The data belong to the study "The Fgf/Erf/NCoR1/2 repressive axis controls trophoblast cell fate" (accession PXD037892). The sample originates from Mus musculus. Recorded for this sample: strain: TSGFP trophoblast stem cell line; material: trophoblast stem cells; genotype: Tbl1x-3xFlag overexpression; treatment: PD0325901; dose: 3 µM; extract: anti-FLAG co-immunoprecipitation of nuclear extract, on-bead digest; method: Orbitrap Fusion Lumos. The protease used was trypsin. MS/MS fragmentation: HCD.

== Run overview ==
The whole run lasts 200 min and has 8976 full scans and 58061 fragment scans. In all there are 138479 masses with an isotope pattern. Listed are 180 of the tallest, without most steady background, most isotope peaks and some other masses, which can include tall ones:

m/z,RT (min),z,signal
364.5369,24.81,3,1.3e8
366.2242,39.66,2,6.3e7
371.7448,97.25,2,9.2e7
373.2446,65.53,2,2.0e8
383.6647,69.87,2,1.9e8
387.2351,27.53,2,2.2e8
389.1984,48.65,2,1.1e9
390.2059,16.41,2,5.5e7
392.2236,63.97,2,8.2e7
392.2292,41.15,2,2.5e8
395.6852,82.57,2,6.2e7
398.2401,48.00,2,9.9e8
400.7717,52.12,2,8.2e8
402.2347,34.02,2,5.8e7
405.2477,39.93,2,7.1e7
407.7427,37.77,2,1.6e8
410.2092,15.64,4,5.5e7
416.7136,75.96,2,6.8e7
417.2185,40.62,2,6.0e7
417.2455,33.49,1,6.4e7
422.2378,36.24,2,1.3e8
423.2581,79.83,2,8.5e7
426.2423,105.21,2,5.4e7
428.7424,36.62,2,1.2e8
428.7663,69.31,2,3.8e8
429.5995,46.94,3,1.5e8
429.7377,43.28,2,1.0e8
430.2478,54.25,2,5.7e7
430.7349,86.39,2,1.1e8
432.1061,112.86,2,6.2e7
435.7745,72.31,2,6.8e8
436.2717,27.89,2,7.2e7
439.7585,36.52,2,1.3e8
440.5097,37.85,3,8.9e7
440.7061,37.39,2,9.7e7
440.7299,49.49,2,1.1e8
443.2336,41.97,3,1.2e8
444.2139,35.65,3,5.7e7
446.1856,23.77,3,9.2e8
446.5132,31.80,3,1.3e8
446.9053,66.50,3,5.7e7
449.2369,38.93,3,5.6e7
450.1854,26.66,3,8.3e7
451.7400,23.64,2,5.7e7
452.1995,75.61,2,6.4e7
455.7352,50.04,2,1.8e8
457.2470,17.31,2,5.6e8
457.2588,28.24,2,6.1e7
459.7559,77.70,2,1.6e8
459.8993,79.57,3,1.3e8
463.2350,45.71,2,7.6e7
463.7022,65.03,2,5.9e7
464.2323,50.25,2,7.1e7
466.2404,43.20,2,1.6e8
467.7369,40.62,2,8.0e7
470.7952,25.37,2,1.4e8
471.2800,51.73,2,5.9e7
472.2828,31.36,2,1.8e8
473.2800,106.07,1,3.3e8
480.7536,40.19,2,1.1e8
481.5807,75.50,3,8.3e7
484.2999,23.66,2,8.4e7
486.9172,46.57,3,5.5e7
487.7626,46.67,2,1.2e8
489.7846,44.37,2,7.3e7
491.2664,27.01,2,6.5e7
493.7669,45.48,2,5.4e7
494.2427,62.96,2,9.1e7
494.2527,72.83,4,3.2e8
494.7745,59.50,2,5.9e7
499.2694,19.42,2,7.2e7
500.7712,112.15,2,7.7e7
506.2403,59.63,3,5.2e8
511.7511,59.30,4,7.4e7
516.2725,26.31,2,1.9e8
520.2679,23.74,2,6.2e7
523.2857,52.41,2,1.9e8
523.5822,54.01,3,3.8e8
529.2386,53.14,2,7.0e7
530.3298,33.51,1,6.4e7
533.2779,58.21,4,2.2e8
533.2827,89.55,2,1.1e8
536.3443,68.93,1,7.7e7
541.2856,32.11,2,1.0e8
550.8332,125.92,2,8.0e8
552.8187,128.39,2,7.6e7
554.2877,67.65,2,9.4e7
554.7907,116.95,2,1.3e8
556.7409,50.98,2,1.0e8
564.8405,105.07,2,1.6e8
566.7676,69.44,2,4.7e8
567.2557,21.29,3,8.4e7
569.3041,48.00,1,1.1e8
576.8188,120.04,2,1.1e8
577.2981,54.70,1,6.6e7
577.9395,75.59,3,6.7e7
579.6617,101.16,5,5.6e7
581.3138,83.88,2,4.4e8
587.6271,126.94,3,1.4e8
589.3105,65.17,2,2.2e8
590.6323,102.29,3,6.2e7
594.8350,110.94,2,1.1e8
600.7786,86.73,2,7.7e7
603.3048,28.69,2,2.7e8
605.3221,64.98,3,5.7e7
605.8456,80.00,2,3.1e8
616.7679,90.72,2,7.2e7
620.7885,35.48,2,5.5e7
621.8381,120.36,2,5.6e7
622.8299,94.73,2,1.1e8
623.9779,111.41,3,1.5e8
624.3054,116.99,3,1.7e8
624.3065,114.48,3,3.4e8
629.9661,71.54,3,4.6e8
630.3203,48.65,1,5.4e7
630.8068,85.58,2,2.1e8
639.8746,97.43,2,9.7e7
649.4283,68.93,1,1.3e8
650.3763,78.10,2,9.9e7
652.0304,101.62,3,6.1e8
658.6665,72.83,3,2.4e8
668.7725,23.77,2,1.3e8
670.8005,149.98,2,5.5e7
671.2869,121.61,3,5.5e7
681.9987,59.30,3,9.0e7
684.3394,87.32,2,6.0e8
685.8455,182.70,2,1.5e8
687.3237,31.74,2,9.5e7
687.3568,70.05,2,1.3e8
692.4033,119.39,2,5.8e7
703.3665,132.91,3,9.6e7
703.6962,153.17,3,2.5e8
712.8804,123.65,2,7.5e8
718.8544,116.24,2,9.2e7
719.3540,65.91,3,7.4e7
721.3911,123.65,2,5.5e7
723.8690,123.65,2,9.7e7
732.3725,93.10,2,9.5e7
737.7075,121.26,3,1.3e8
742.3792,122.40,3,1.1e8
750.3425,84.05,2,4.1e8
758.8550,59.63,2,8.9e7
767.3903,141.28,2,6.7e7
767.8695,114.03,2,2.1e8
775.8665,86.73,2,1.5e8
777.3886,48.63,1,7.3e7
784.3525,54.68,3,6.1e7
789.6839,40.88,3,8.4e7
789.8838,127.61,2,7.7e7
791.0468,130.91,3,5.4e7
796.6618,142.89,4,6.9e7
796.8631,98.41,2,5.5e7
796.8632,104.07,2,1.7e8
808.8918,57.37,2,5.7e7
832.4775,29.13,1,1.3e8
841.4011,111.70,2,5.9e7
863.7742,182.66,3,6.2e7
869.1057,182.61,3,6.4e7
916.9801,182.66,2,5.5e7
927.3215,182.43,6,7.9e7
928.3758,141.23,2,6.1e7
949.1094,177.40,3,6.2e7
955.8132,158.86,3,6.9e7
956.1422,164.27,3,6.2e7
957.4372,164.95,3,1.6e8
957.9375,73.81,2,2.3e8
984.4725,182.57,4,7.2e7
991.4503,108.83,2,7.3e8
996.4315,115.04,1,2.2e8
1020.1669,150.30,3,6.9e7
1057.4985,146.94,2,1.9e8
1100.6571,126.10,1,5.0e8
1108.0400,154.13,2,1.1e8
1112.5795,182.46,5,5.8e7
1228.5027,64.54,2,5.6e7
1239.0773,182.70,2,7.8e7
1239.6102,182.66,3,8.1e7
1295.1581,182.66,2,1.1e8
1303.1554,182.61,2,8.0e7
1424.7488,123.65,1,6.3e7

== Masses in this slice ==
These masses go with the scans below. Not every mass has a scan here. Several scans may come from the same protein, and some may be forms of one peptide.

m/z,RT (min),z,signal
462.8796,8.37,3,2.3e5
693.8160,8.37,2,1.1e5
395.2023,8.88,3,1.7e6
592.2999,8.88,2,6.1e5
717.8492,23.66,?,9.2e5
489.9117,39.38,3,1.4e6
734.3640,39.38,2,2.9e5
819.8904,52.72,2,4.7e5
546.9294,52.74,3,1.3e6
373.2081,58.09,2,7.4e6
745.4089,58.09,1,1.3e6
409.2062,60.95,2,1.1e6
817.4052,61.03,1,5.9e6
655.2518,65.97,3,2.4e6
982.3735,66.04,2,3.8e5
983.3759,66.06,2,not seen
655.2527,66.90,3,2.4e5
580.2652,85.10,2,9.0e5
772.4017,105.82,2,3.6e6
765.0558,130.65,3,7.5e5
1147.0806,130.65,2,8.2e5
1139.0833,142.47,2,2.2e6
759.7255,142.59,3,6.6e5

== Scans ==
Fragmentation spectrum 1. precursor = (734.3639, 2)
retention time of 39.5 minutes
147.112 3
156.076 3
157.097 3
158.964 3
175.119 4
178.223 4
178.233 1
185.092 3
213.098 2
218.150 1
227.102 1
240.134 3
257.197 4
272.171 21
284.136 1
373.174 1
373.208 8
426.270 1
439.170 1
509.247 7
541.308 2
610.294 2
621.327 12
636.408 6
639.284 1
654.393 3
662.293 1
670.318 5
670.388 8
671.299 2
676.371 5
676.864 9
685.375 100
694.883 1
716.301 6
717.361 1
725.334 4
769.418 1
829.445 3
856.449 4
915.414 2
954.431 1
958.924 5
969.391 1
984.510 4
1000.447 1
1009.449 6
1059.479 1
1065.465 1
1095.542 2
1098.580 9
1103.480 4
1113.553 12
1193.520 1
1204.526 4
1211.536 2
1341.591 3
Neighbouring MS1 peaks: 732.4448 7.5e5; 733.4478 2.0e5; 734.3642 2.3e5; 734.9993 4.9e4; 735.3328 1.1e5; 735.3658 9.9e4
Matched peaks:
ion	m/z
prec-H3PO4++	685.375
y2+	272.171
y10-H3PO4+	1113.553
y11-H3PO4++	621.327
b10-H3PO4+	1098.580
y11++	670.318
b2+	257.197
y9-H3PO4+	984.510
y8-H3PO4+	856.449
y1+	175.119
y6-H3PO4+	654.393
b7+	829.445
y5-H3PO4+	541.308
y10+	1211.536
y10-H2O+	1193.520
y9-NH3+	1065.465
y5+	639.284
y3+	439.170
y8+	954.431
y7-H3PO4+	769.418
ID: KKEQSDISIS[+79.9663]PR (prob. 98%)
Protein: Arginine/serine-rich coiled-coil protein 2 (Rsrc2, S4R2L4)

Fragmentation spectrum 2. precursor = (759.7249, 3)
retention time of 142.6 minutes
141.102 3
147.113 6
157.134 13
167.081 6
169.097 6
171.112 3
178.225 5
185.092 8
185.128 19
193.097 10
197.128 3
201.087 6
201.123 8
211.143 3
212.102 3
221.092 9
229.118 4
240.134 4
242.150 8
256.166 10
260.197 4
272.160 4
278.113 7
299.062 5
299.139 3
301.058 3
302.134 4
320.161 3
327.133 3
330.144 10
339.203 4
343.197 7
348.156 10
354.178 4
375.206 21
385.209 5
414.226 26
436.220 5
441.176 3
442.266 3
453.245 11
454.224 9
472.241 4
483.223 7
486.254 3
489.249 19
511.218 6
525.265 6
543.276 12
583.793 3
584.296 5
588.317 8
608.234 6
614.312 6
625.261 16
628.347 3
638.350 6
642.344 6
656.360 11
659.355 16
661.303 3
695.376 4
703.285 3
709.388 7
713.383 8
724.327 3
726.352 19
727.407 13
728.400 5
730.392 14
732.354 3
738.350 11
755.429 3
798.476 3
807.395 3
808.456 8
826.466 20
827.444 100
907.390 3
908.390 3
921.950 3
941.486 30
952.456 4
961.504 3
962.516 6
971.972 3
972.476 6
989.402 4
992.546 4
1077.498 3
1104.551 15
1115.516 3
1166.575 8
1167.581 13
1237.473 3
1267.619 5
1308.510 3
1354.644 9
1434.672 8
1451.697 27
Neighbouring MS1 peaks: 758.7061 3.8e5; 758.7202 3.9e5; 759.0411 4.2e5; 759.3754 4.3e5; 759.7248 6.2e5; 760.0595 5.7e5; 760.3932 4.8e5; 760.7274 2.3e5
Matched peaks:
ion	m/z
y8+	827.444
y9+	941.486
y13+	1451.697
y8++	414.226
y3+	375.206
b9+	826.466
y13++	726.352
b2+	185.128
y4+	489.249
int PSYYN	625.261
y6+	659.355
y10+	1104.551
y7+	730.392
a2+	157.134
b6+	543.276
b7+	656.360
int PAAVN	453.245
int PSY	348.156
b3+	256.166
int PSY-H2O	330.144
y12+	1354.644
y5+	588.317
int GIA	242.150
b9-H2O+	808.456
y13-NH3+	1434.672
int PS	185.092
int YN	278.113
b8-H2O+	709.388
int TGIA	343.197
int PS-H2O	167.081
b6-H2O+	525.265
int PSYY	511.218
y1+	147.113
int AE	201.087
b7-H2O+	638.350
int PA	169.097
y11+	1267.619
b4+	385.209
int AET	302.134
int TGI	272.160
int PAA	240.134
int PAAV	339.203
int NPAA	354.178
b11-H2O+	992.546
int YY-CO	299.139
int NP	212.102
int GI	171.112
a9+	798.476
b5+	486.254
int YYN	441.176
int PA-CO	141.102
int YY	327.133
int VP	197.128
ID: ALAETGIAVPSYYNPAAVNPMK (prob. 99%)
Protein: Arginine/serine-rich coiled-coil protein 2 (Rsrc2, S4R2L4)

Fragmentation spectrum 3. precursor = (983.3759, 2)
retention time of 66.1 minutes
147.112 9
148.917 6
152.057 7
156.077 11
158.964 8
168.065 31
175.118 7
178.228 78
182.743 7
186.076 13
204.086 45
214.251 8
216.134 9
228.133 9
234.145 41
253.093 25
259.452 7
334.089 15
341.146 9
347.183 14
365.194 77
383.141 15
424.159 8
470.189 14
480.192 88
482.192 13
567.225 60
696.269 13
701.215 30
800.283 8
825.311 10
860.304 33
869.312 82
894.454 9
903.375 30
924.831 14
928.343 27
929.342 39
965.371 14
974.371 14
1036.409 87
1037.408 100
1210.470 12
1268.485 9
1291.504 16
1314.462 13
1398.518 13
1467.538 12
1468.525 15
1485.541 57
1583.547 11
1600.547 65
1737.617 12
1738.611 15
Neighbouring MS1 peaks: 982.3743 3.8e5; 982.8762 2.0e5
Matched peaks:
ion	m/z
y9+ isotope	1037.408
y4+	480.192
y9+	1036.409
b3+	365.194
y5+	567.225
y2+	234.145
b8+ isotope	929.342
y15-NH3++	860.304
b8+	928.343
y3+	383.141
int SPC[+45.9877]	334.089
y8++	470.189
b3-H2O+	347.183
y6+	696.269
b13-NH3+	1467.538
y7+	825.311
b11+	1268.485
b2+	228.133
int PNE	341.146
y1+	147.112
y2-H2O+	216.134
b7+	800.283
int HN[+0.9840]GN	424.159
ID: VQHN[+0.9840]GNC[+45.9877]QPNEESPC[+45.9877]SK with an M+2 precursor (prob. 75%); alternatively VQHNGN[+0.9840]C[+45.9877]QPNEESPC[+45.9877]SK with an M+2 precursor (prob. 10%)
Protein: Isoform 2 of Splicing regulatory glutamine/lysine-rich protein 1 (Srek1, Q8BZX4-2) (or a close relative)

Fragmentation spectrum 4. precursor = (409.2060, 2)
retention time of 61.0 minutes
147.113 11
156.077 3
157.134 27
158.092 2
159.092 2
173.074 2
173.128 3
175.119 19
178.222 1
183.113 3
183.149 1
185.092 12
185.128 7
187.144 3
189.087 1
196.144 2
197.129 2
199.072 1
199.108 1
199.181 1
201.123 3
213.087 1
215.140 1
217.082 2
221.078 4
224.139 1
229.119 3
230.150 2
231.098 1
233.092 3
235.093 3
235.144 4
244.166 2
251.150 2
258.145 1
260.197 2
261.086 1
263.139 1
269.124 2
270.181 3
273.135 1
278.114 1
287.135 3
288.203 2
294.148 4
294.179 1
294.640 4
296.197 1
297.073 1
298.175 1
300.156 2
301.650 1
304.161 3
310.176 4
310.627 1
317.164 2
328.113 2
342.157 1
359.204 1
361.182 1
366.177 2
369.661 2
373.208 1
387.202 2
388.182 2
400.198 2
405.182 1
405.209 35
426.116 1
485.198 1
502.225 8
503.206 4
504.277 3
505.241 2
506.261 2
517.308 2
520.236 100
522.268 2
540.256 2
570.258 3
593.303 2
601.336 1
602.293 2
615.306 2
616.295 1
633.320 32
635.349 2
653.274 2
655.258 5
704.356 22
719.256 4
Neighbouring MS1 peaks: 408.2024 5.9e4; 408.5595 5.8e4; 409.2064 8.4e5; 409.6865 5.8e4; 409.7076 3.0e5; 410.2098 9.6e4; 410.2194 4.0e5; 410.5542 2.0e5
Matched peaks:
ion	m/z
y4+	520.236
y3+	405.209
y5+	633.320
int AI-CO	157.134
y6+	704.356
y1+	175.119
b2+	185.092
y4-H2O+	502.225
int AI	185.128
y4-NH3+	503.206
a3+	270.181
int ID-CO	201.123
y2-NH3+	287.135
y2+	304.161
int ID	229.119
y1-NH3+	158.092
int DT	217.082
y5-H2O+	615.306
int AID	300.156
y5++	317.164
prec-H2O++	400.198
y3-H2O+	387.202
y3-NH3+	388.182
int DT-CO	189.087
int TE	231.098
y5-NH3+	616.295
int DT-H2O	199.072
b3+	298.175
int TE-H2O	213.087
ID: [+42.0106]-AAIDTER (prob. 99%)
Protein: Arginine/serine-rich coiled-coil protein 2 (Rsrc2, S4R2L4)

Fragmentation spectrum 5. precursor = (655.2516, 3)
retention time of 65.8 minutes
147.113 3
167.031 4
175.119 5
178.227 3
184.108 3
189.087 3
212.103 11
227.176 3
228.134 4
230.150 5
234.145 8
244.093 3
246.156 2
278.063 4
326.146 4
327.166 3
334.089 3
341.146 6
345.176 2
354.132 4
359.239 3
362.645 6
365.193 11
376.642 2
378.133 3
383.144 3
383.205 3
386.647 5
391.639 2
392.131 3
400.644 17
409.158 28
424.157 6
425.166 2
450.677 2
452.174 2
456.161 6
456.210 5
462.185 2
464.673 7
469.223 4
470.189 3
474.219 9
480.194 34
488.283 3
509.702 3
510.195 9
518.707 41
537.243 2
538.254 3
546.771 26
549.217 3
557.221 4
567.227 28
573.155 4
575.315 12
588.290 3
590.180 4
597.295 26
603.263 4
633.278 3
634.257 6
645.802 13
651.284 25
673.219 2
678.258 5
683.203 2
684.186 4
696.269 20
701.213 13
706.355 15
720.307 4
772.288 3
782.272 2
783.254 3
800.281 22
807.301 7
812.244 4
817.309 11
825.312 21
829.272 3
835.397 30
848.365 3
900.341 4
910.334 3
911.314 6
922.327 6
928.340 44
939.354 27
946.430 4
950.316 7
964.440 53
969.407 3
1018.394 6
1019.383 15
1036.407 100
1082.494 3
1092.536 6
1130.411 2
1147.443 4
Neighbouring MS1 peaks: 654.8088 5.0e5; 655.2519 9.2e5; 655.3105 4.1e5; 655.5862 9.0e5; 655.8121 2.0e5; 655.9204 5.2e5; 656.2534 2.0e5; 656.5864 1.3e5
Matched peaks:
ion	m/z
y9+	1036.407
b8+	928.340
y9++	518.707
y4+	480.194
y5+	567.227
y8+	939.354
b6+	651.284
b7+	800.281
y7+	825.312
y6+	696.269
b7++	400.644
y9-NH3+	1019.383
int PN	212.103
b3+	365.193
y9-NH3++	510.195
y2+	234.145
b8++	464.673
y7-H2O+	807.301
y8-NH3+	922.327
b8-NH3+	911.314
int PNE	341.146
b6-NH3+	634.257
int HN[+0.9840]GN	424.157
y9-H2O+	1018.394
b8-NH3++	456.161
y6-H2O+	678.258
b6++	326.146
a8+	900.341
int PNEES	557.221
y10-NH3+	1147.443
b2+	228.134
int C[+45.9877]Q	278.063
int PNEE	470.189
int PN-CO	184.108
a7+	772.288
y3+	383.144
y1+	147.113
y9-H2O++	509.702
int SPC[+45.9877]	334.089
b8-H2O+	910.334
b6-H2O+	633.278
y5-H2O+	549.217
b7-NH3++	392.131
int NE	244.093
b7-NH3+	783.254
y4-H2O+	462.185
b7-H2O+	782.272
b5+	537.243
b7-H2O++	391.639
ID: VQHN[+0.9840]GNC[+45.9877]QPNEESPC[+45.9877]SK (prob. 95%)
Protein: Isoform 2 of Splicing regulatory glutamine/lysine-rich protein 1 (Srek1, Q8BZX4-2) (or a close relative)

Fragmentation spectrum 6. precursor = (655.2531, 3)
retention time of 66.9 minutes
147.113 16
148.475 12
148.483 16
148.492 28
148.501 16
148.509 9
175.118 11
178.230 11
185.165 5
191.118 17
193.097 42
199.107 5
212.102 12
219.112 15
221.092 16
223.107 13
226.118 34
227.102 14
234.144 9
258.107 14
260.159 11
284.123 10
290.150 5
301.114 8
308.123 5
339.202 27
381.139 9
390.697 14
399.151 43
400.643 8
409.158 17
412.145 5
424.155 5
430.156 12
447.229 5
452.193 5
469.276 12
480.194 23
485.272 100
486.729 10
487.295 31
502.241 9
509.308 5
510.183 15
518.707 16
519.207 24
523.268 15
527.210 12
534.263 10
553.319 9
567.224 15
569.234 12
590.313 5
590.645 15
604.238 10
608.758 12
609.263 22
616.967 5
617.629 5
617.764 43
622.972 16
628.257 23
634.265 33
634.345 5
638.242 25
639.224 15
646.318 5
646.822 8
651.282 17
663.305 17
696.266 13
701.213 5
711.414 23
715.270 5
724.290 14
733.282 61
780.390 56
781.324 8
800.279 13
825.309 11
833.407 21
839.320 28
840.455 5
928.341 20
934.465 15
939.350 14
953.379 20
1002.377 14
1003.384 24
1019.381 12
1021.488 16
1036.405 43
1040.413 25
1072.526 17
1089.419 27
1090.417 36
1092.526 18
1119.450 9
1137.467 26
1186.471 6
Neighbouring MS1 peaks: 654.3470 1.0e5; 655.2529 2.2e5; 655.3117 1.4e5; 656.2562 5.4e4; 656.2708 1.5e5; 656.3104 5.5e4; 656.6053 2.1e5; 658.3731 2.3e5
Same precursor as scan 5. Shared peaks include scan 5's y2+, y4+, y5+, y6+, y7+, y8+, y9+ and y9++.
Matched peaks:
ion	m/z
y9+	1036.405
y4+	480.194
b8+	928.341
b6+	651.282
y1+	147.113
y9++	518.707
y5+	567.224
y8+	939.350
y6+	696.266
b7+	800.279
y9-NH3+	1019.381
y7+	825.309
y2+	234.144
b7++	400.643
ID: VQHN[+0.9840]GNC[+45.9877]QPNEESPC[+45.9877]SK (prob. 75%); alternatively VQHNGN[+0.9840]C[+45.9877]QPNEESPC[+45.9877]SK (prob. 15%); alternatively VQ[+0.9840]HNGNC[+45.9877]QPNEESPC[+45.9877]SK (prob. 5%)
These differ only in where the modification sits.
Protein: Isoform 2 of Splicing regulatory glutamine/lysine-rich protein 1 (Srek1, Q8BZX4-2) (or a close relative)

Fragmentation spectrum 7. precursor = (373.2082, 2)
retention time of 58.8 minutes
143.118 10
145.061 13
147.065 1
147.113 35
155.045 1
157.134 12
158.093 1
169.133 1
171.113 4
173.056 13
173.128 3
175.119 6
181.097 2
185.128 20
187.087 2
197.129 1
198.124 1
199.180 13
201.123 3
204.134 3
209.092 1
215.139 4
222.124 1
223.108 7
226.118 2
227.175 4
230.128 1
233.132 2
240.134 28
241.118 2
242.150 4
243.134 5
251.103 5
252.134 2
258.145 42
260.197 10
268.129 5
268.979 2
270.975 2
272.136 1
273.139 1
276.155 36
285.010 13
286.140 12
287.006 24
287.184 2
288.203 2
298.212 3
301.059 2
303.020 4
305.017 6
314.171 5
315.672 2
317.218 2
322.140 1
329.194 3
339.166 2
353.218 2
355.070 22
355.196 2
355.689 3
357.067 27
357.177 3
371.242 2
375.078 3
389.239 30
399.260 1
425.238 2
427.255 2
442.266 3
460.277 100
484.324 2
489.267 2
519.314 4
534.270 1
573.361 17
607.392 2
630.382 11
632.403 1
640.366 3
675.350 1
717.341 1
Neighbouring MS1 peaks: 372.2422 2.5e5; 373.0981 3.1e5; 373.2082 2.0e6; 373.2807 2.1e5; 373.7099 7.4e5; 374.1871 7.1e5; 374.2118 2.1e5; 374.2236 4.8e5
Matched peaks:
ion	m/z
y4+	460.277
a3+	258.145
y2+	276.155
y1+	147.113
y3+	389.239
int LA	185.128
y5+	573.361
a2+	145.061
b2+	173.056
b3+	286.140
int LA-CO	157.134
y6+	630.382
int GL-CO	143.118
int LE	243.134
b3-H2O+	268.129
int ALE	314.171
int GL	171.113
int GLA	242.150
int LE-CO	215.139
y4-H2O+	442.266
int LAL	298.212
b4+	357.177
y5++	287.184
int LALE	427.255
b4-H2O+	339.166
b2-H2O+	155.045
ID: DGLALEK (prob. 99%)
Protein: Arginine/serine-rich coiled-coil protein 2 (Rsrc2, S4R2L4)

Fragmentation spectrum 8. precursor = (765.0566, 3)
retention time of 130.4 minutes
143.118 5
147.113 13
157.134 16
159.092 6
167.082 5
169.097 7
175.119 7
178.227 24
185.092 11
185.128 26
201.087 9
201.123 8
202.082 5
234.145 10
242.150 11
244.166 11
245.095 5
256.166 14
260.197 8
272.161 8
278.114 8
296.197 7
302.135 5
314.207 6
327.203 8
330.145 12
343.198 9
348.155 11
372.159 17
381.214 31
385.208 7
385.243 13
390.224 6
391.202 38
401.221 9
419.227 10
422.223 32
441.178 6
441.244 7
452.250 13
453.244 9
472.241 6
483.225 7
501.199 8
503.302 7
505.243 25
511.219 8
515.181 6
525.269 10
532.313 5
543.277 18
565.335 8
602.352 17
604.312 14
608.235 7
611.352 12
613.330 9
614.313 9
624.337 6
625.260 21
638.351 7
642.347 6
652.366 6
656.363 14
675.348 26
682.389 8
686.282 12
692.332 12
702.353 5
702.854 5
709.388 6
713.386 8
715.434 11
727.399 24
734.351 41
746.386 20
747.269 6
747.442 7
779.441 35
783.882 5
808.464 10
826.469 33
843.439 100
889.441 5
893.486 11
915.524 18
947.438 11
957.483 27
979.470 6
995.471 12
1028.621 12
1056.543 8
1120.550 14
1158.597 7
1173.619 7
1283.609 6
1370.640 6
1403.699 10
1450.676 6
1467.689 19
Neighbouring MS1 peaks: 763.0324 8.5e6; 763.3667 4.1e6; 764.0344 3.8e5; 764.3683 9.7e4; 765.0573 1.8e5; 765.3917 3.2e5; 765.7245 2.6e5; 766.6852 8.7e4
Compared with scan 2, the neutral mass is about 16.00 Da heavier. Shared peaks include scan 2's b2+, b3+, b4+, b6+, b7+, b9+ and y1+. Shifted by that mass: scan 2's y3+ to 391.202, y4+ to 505.243, y5+ to 604.312, y6+ to 675.348, y7+ to 746.386.
Matched peaks:
ion	m/z
y8+	843.439
y13++	734.351
y3+	391.202
y8-CH4SO+	779.441
b9+	826.469
y8++	422.223
y9+	957.483
y6+	675.348
b2+	185.128
y4+	505.243
b8+	727.399
int PSYYN	625.260
y7+	746.386
y13+	1467.689
b6+	543.277
a2+	157.134
b7+	656.363
b3+	256.166
y10+	1120.550
y5+	604.312
y1+	147.113
int PSY-H2O	330.145
y6-CH4SO+	611.352
int PS	185.092
int PSY	348.155
y9-CH4SO+	893.486
int GIA	242.150
b6-H2O+	525.269
b9-H2O+	808.464
y13-CH4SO+	1403.699
int AE	201.087
int PAAVN	453.244
int TGIA	343.198
int TGI	272.161
y3-CH4SO+	327.203
int PSYY	511.219
int YN	278.114
y10-CH4SO+	1056.543
y7-CH4SO+	682.389
b12+	1173.619
b4+	385.208
b7-H2O+	638.351
y4-CH4SO+	441.244
int PA	169.097
y13-NH3+	1450.676
y11+	1283.609
y8-CH4SO++	390.224
b8-H2O+	709.388
y12+	1370.640
int YYN	441.178
y14++	783.882
int PS-H2O	167.082
y13-CH4SO++ isotope	702.854
y13-CH4SO++	702.353
int PM[+15.9949]	245.095
int AET	302.135
ID: ALAETGIAVPSYYNPAAVNPM[+15.9949]K (prob. 99%)
Protein: Arginine/serine-rich coiled-coil protein 2 (Rsrc2, S4R2L4)

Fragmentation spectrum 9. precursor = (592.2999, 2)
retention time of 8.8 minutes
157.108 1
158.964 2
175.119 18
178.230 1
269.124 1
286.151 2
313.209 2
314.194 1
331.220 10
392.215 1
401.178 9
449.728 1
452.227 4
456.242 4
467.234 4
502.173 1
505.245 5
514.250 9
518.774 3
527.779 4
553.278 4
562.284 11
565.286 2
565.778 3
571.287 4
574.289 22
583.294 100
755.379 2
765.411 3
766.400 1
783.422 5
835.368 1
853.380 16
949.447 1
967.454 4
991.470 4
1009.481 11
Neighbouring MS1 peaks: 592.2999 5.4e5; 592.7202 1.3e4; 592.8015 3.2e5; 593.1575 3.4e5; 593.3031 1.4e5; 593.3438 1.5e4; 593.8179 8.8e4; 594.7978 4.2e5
Matched peaks:
ion	m/z
prec-H2O++	583.294
y1+	175.119
b7+	853.380
b8+	1009.481
y2+	331.220
b3+	401.178
b8++	505.245
y6+	783.422
y8++	527.779
b8-H2O+	991.470
y6-H2O+	765.411
y8-H2O++	518.774
b2+	286.151
y2-H2O+	313.209
b7-H2O+	835.368
b2-NH3+	269.124
y1-H2O+	157.108
y2-NH3+	314.194
y6++	392.215
y7++	449.728
y6-NH3+	766.400
ID: ERDHISDRR (prob. 98%)
Protein: Isoform 2 of Splicing regulatory glutamine/lysine-rich protein 1 (Srek1, Q8BZX4-2) (or a close relative)

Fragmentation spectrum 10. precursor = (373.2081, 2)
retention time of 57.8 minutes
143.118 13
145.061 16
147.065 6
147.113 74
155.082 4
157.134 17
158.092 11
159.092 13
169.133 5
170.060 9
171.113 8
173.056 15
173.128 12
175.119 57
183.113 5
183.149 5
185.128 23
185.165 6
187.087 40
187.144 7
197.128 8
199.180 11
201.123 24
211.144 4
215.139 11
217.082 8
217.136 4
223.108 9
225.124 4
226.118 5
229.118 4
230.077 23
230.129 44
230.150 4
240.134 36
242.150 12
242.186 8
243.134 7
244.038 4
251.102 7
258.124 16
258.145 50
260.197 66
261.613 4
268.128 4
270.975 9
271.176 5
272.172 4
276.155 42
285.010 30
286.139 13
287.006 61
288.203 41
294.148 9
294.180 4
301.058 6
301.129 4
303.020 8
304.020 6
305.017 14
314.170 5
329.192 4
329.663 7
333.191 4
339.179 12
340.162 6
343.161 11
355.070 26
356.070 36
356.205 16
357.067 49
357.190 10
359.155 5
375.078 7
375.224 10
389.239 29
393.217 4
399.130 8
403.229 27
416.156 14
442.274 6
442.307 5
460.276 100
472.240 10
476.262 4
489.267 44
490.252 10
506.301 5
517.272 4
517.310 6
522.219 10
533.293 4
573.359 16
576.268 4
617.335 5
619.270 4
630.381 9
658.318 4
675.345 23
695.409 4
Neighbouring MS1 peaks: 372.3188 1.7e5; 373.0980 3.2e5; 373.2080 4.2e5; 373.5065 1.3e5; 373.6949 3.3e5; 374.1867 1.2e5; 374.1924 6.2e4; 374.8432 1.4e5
The same precursor as scan 7. Recurring here: scan 7's b2+, b3+, y1+, y2+, y3+, y4+, y5+ and y6+.
Matched peaks:
ion	m/z
y4+	460.276
y1+	147.113
a3+	258.145
y2+	276.155
y3+	389.239
y5+	573.359
a2+	145.061
b2+	173.056
b3+	286.139
int GLA	242.150
y6+	630.381
int ALE	314.170
b3-H2O+	268.128
ID: DGLALEK (prob. 98%)
Protein: Arginine/serine-rich coiled-coil protein 2 (Rsrc2, S4R2L4)

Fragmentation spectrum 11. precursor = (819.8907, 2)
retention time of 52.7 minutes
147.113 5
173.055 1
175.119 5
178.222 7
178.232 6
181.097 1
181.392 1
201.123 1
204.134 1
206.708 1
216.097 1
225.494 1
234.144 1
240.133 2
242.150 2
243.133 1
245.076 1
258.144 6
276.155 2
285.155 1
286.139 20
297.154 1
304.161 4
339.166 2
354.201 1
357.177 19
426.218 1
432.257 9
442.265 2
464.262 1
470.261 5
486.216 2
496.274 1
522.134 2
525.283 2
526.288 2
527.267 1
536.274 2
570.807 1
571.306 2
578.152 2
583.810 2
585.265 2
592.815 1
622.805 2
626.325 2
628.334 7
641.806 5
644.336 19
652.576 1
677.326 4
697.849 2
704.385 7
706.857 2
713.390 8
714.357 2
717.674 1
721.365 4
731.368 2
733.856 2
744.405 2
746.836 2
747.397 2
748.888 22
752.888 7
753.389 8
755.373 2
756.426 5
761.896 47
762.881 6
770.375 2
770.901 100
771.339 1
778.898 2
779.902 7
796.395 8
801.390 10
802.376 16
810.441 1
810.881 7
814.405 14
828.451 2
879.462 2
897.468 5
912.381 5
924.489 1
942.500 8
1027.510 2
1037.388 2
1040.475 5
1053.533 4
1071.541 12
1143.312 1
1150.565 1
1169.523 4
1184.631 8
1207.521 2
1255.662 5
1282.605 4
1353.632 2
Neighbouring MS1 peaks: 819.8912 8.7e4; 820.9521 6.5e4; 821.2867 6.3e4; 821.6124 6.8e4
Relative to scan 7, the neutral mass is about 893.37 Da heavier. Shared peaks include scan 7's b2+, b3+, b4+, y1+ and y2+. Shifted by that mass: that scan's y3+ to 1282.605 (y10+ here), y4+ to 1353.632 (y11+ here).
Matched peaks:
ion	m/z
prec-H3PO4++	770.901
b3+	286.139
y5+	644.336
b4+	357.177
y7-H3PO4+	814.405
y9-H3PO4+	1071.541
y3+	432.257
y8-H3PO4+	942.500
y10-H3PO4+	1184.631
y13-H3PO4++	713.390
prec-H2O++	810.881
y11-H3PO4++	628.334
a3+	258.144
y11-H3PO4+	1255.662
b5+	470.261
y1+	147.113
y7+	912.381
b9-H3PO4+	897.468
y8+	1040.475
y10++	641.806
y9+	1169.523
y11++	677.326
y10+	1282.605
a5+	442.265
b8+	828.451
y2+	276.155
y9-H3PO4++	536.274
b13-H3PO4++	697.849
y5-H2O+	626.325
y11+	1353.632
int GLA	242.150
b11+	1207.521
b13++	746.836
b4-H2O+	339.166
y9++	585.265
y10-H3PO4++	592.815
b8-H2O+	810.441
int LE	243.133
b2+	173.055
ID: DGLALEKTS[+79.9663]PDREK (prob. 90%); alternatively DGLALEKT[+79.9663]SPDREK (prob. 5%)
These differ only in where the modification sits.
Protein: Arginine/serine-rich coiled-coil protein 2 (Rsrc2, S4R2L4)

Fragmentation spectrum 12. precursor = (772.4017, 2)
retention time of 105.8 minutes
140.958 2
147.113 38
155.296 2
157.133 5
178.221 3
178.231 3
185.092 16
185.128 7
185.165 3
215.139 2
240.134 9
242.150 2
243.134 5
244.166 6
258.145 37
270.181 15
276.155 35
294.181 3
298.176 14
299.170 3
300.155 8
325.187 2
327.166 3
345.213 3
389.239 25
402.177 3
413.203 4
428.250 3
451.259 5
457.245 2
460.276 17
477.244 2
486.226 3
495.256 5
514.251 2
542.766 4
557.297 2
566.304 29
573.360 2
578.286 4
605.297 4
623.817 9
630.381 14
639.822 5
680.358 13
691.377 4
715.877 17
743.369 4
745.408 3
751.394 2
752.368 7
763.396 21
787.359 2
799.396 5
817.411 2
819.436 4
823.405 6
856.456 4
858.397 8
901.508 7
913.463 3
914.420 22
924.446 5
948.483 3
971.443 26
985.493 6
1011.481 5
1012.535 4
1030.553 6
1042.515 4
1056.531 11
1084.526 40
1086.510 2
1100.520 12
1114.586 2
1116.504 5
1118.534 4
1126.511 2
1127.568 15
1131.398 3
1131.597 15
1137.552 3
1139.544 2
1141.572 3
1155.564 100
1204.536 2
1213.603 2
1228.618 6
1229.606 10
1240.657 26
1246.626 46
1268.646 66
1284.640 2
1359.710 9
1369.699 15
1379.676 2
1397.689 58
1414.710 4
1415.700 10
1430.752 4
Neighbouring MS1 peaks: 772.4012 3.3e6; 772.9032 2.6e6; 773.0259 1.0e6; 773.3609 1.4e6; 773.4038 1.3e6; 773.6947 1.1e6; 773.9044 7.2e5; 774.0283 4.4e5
Compared with scan 4, the neutral mass is about 726.39 Da heavier. Recurring here: scan 4's b2+ and b3+. Shifted by that mass: that scan's y1+ to 901.508 (y8+ here), y2+ to 1030.553 (y9+ here), y3+ to 1131.597 (y10+ here), y4+ to 1246.626 (y11+ here), y5+ to 1359.710 (y12+ here).
Matched peaks:
ion	m/z
b11+	1155.564
b12+	1268.646
b13+	1397.689
y11+	1246.626
b10+	1084.526
y1+	147.113
y2-H2O+	258.145
y2+	276.155
y10++	566.304
b9+	971.443
a12+	1240.657
y3+	389.239
b8+	914.420
prec-H2O++	763.396
y13++	715.877
y4+	460.276
b2+	185.092
a3+	270.181
a11+	1127.568
a13+	1369.699
y10+	1131.597
b3+	298.176
y6+	630.381
y12++	680.358
a10+	1056.531
y11-NH3+	1229.606
y11++	623.817
y12+	1359.710
int AID	300.155
y8+	901.508
int AI	185.128
y9+	1030.553
y11-H2O+	1228.618
int AI-CO	157.133
int LE	243.134
b7+	799.396
y8++	451.259
y9-H2O+	1012.535
b11++	578.286
b10++	542.766
y13+	1430.752
b4+	413.203
b11-H2O+	1137.552
y7+	745.408
b9++	486.226
y5+	573.360
int GLA	242.150
b5+	514.251
int LE-CO	215.139
y10-H2O++	557.297
b13-H2O+	1379.676
ID: [+42.0106]-AAIDTERDGLALEK (prob. 99%)
Protein: Arginine/serine-rich coiled-coil protein 2 (Rsrc2, S4R2L4)
Further peaks fit a co-eluting peptide: APGTPAPVQEENDSTAFMETPK, charge 3, m/z 773.03; its peaks: y2+ 244.166, b4+ 327.166, y3+ 345.213, b6+ 495.256, y5+ 605.297, b8+ 691.377, y6+ 752.368, b9+ 819.436, y7+ 823.405, y8+ 924.446, b10+ 948.483, y9+ 1011.481, y10+ 1126.511

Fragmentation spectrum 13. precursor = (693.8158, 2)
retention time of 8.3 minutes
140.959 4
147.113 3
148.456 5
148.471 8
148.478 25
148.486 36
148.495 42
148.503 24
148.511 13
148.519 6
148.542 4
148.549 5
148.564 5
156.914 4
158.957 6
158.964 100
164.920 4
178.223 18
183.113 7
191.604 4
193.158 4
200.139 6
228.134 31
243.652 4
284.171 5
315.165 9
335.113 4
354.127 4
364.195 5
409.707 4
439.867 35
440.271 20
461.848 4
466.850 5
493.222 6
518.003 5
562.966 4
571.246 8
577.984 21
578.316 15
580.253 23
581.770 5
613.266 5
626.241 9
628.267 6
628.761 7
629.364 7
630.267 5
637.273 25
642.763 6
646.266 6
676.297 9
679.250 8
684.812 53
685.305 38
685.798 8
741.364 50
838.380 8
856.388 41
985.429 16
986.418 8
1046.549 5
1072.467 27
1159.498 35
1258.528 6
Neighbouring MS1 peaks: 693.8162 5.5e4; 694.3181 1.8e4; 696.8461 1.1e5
Matched peaks:
ion	m/z
prec-H2O++	684.812
y6+	741.364
y7+	856.388
prec-NH3++	685.305
y10+	1159.498
b2+	228.134
y9+	1072.467
y11++	637.273
y10++	580.253
y3+	440.271
y8+	985.429
b3+	315.165
y7-H2O+	838.380
y10-H2O++	571.246
y11-NH3++	628.761
b6+	646.266
y8++	493.222
a2+	200.139
y2+	284.171
y1+	147.113
ID: LNSSEN[+0.9840]GEDRHK (prob. 99%)
Protein: Arginine/serine-rich coiled-coil protein 2 (Rsrc2, S4R2L4)

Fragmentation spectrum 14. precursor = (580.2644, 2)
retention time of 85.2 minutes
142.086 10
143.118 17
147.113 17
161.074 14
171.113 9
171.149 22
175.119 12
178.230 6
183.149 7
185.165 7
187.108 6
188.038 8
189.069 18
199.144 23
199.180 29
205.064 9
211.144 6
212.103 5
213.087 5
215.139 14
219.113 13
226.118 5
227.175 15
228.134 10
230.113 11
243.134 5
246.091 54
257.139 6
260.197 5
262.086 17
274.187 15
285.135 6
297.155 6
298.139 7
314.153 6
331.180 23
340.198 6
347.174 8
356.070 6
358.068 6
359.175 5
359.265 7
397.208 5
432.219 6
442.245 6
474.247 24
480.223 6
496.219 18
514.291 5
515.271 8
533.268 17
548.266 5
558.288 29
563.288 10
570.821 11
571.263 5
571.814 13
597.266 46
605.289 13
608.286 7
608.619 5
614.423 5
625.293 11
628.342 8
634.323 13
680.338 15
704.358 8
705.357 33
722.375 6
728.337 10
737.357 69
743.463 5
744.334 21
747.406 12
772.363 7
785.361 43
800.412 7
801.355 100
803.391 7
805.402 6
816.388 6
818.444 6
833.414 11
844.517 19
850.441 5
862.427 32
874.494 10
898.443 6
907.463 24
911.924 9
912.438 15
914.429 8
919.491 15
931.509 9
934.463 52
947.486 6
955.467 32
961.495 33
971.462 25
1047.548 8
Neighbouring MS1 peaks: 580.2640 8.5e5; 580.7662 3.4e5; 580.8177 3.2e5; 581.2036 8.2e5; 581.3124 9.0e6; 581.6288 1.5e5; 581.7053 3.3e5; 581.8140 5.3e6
Matched peaks:
ion	m/z
y7+	801.355
y7-CH4SO+	737.357
b3+	246.091
y5+	597.266
y9+	971.462
y9-CH4SO+	907.463
a4+	331.180
y6+	744.334
b2+	189.069
y4+	496.219
y5-CH4SO+	533.268
y6-CH4SO+	680.338
a2+	161.074
y1+	175.119
int GLG	228.134
y4-CH4SO+	432.219
prec-CH4SO++	548.266
y8-CH4SO+	850.441
b4+	359.175
prec-H2O++	571.263
ID: GMGLGFTSSM[+15.9949]R (prob. 99%)
Protein: Arginine/serine-rich coiled-coil protein 2 (Rsrc2, S4R2L4)

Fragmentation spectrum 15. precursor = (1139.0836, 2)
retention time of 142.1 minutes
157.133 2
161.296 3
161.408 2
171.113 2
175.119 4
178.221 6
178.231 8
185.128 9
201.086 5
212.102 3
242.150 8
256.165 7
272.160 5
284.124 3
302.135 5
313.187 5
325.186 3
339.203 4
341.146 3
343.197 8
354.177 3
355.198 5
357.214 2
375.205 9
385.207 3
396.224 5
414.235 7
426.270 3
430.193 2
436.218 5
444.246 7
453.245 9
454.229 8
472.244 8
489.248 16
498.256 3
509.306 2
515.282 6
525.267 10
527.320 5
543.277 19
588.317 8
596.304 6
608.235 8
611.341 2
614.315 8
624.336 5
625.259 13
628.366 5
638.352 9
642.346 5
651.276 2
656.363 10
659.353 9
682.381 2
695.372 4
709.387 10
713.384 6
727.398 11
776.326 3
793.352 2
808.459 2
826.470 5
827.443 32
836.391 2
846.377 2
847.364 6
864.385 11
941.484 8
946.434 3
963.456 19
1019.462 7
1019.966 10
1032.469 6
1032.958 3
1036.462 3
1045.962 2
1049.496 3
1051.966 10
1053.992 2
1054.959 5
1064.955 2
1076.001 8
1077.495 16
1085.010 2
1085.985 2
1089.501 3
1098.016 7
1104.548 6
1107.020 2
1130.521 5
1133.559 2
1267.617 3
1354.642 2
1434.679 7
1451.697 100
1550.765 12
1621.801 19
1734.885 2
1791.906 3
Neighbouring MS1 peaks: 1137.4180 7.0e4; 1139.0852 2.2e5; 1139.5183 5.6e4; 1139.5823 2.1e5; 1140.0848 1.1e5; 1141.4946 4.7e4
The same neutral mass as scan 2, at another charge and at about the same time. Recurring here: that scan's y5+, y6+, y8+, y9+, y10+, y11+, y12+ and y13+.
Matched peaks:
ion	m/z
y13+	1451.697
y8+	827.443
y15+	1621.801
b6+	543.277
y4+	489.248
int PSYYN	625.259
y14+	1550.765
b8+	727.398
b6-H2O+	525.267
b7+	656.363
b8-H2O+	709.387
int PAAVN	453.245
y3+	375.205
b7-H2O+	638.352
y6+	659.353
b2+	185.128
y5+	588.317
y9+	941.484
int GIA	242.150
int TGIA	343.197
b3+	256.165
y13-NH3+	1434.679
a6+	515.282
y10+	1104.548
int AE	201.086
a7+	628.366
int AET	302.135
b9+	826.470
int AVPS	355.198
int TGI	272.160
int PAAV	339.203
int AET-H2O	284.124
y11+	1267.617
b4+	385.207
y17+	1791.906
int NPAA	354.177
int NP	212.102
a4+	357.214
a2+	157.133
b9-H2O+	808.459
y16+	1734.885
y12+	1354.642
int GI	171.113
ID: ALAETGIAVPSYYNPAAVNPMK (prob. 99%)
Protein: Arginine/serine-rich coiled-coil protein 2 (Rsrc2, S4R2L4)

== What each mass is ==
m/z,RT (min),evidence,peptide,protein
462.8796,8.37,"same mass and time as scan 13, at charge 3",LNSSEN[+0.9840]GEDRHK,Rsrc2
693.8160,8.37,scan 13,LNSSEN[+0.9840]GEDRHK,Rsrc2
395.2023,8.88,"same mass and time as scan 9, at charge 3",ERDHISDRR,Srek1 (or a close relative)
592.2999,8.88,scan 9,ERDHISDRR,Srek1 (or a close relative)
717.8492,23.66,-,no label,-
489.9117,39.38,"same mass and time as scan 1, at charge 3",KKEQSDISIS[+79.9663]PR,Rsrc2
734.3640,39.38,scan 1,KKEQSDISIS[+79.9663]PR,Rsrc2
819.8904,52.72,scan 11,DGLALEKTS[+79.9663]PDREK (site uncertain),Rsrc2
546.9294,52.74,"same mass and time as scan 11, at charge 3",DGLALEKTS[+79.9663]PDREK (site uncertain),Rsrc2
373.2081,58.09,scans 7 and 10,DGLALEK,Rsrc2
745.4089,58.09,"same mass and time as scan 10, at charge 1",DGLALEK,Rsrc2
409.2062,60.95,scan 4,[+42.0106]-AAIDTER,Rsrc2
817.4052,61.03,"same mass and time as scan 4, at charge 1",[+42.0106]-AAIDTER,Rsrc2
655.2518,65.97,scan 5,VQHN[+0.9840]GNC[+45.9877]QPNEESPC[+45.9877]SK,Srek1 (or a close relative)
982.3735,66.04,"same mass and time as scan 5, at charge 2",VQHN[+0.9840]GNC[+45.9877]QPNEESPC[+45.9877]SK,Srek1 (or a close relative)
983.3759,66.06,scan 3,VQHN[+0.9840]GNC[+45.9877]QPNEESPC[+45.9877]SK with an M+2 precursor (uncertain),Srek1 (or a close relative)
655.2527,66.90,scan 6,VQHN[+0.9840]GNC[+45.9877]QPNEESPC[+45.9877]SK (site uncertain),Srek1 (or a close relative)
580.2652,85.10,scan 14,GMGLGFTSSM[+15.9949]R,Rsrc2
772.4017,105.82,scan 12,[+42.0106]-AAIDTERDGLALEK,Rsrc2
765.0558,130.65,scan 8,ALAETGIAVPSYYNPAAVNPM[+15.9949]K,Rsrc2
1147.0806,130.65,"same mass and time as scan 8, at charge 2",ALAETGIAVPSYYNPAAVNPM[+15.9949]K,Rsrc2
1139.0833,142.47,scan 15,ALAETGIAVPSYYNPAAVNPMK,Rsrc2
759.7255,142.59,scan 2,ALAETGIAVPSYYNPAAVNPMK,Rsrc2

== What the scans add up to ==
- Scans 1, 2, 4, 7, 8, 10, 11, 12, 13, 14 and 15: 8 peptides of Arginine/serine-rich coiled-coil protein 2 (Rsrc2, S4R2L4). These scans cover residues 2-34, 101-112, 306-327 and 419-429 of its 434 residues.
- Scans 3, 5, 6 and 9: 2 peptides of Isoform 2 of Splicing regulatory glutamine/lysine-rich protein 1 (Srek1, Q8BZX4-2). These scans cover residues 523-531 and 590-606 of its 610 residues. Each could also come from a close relative.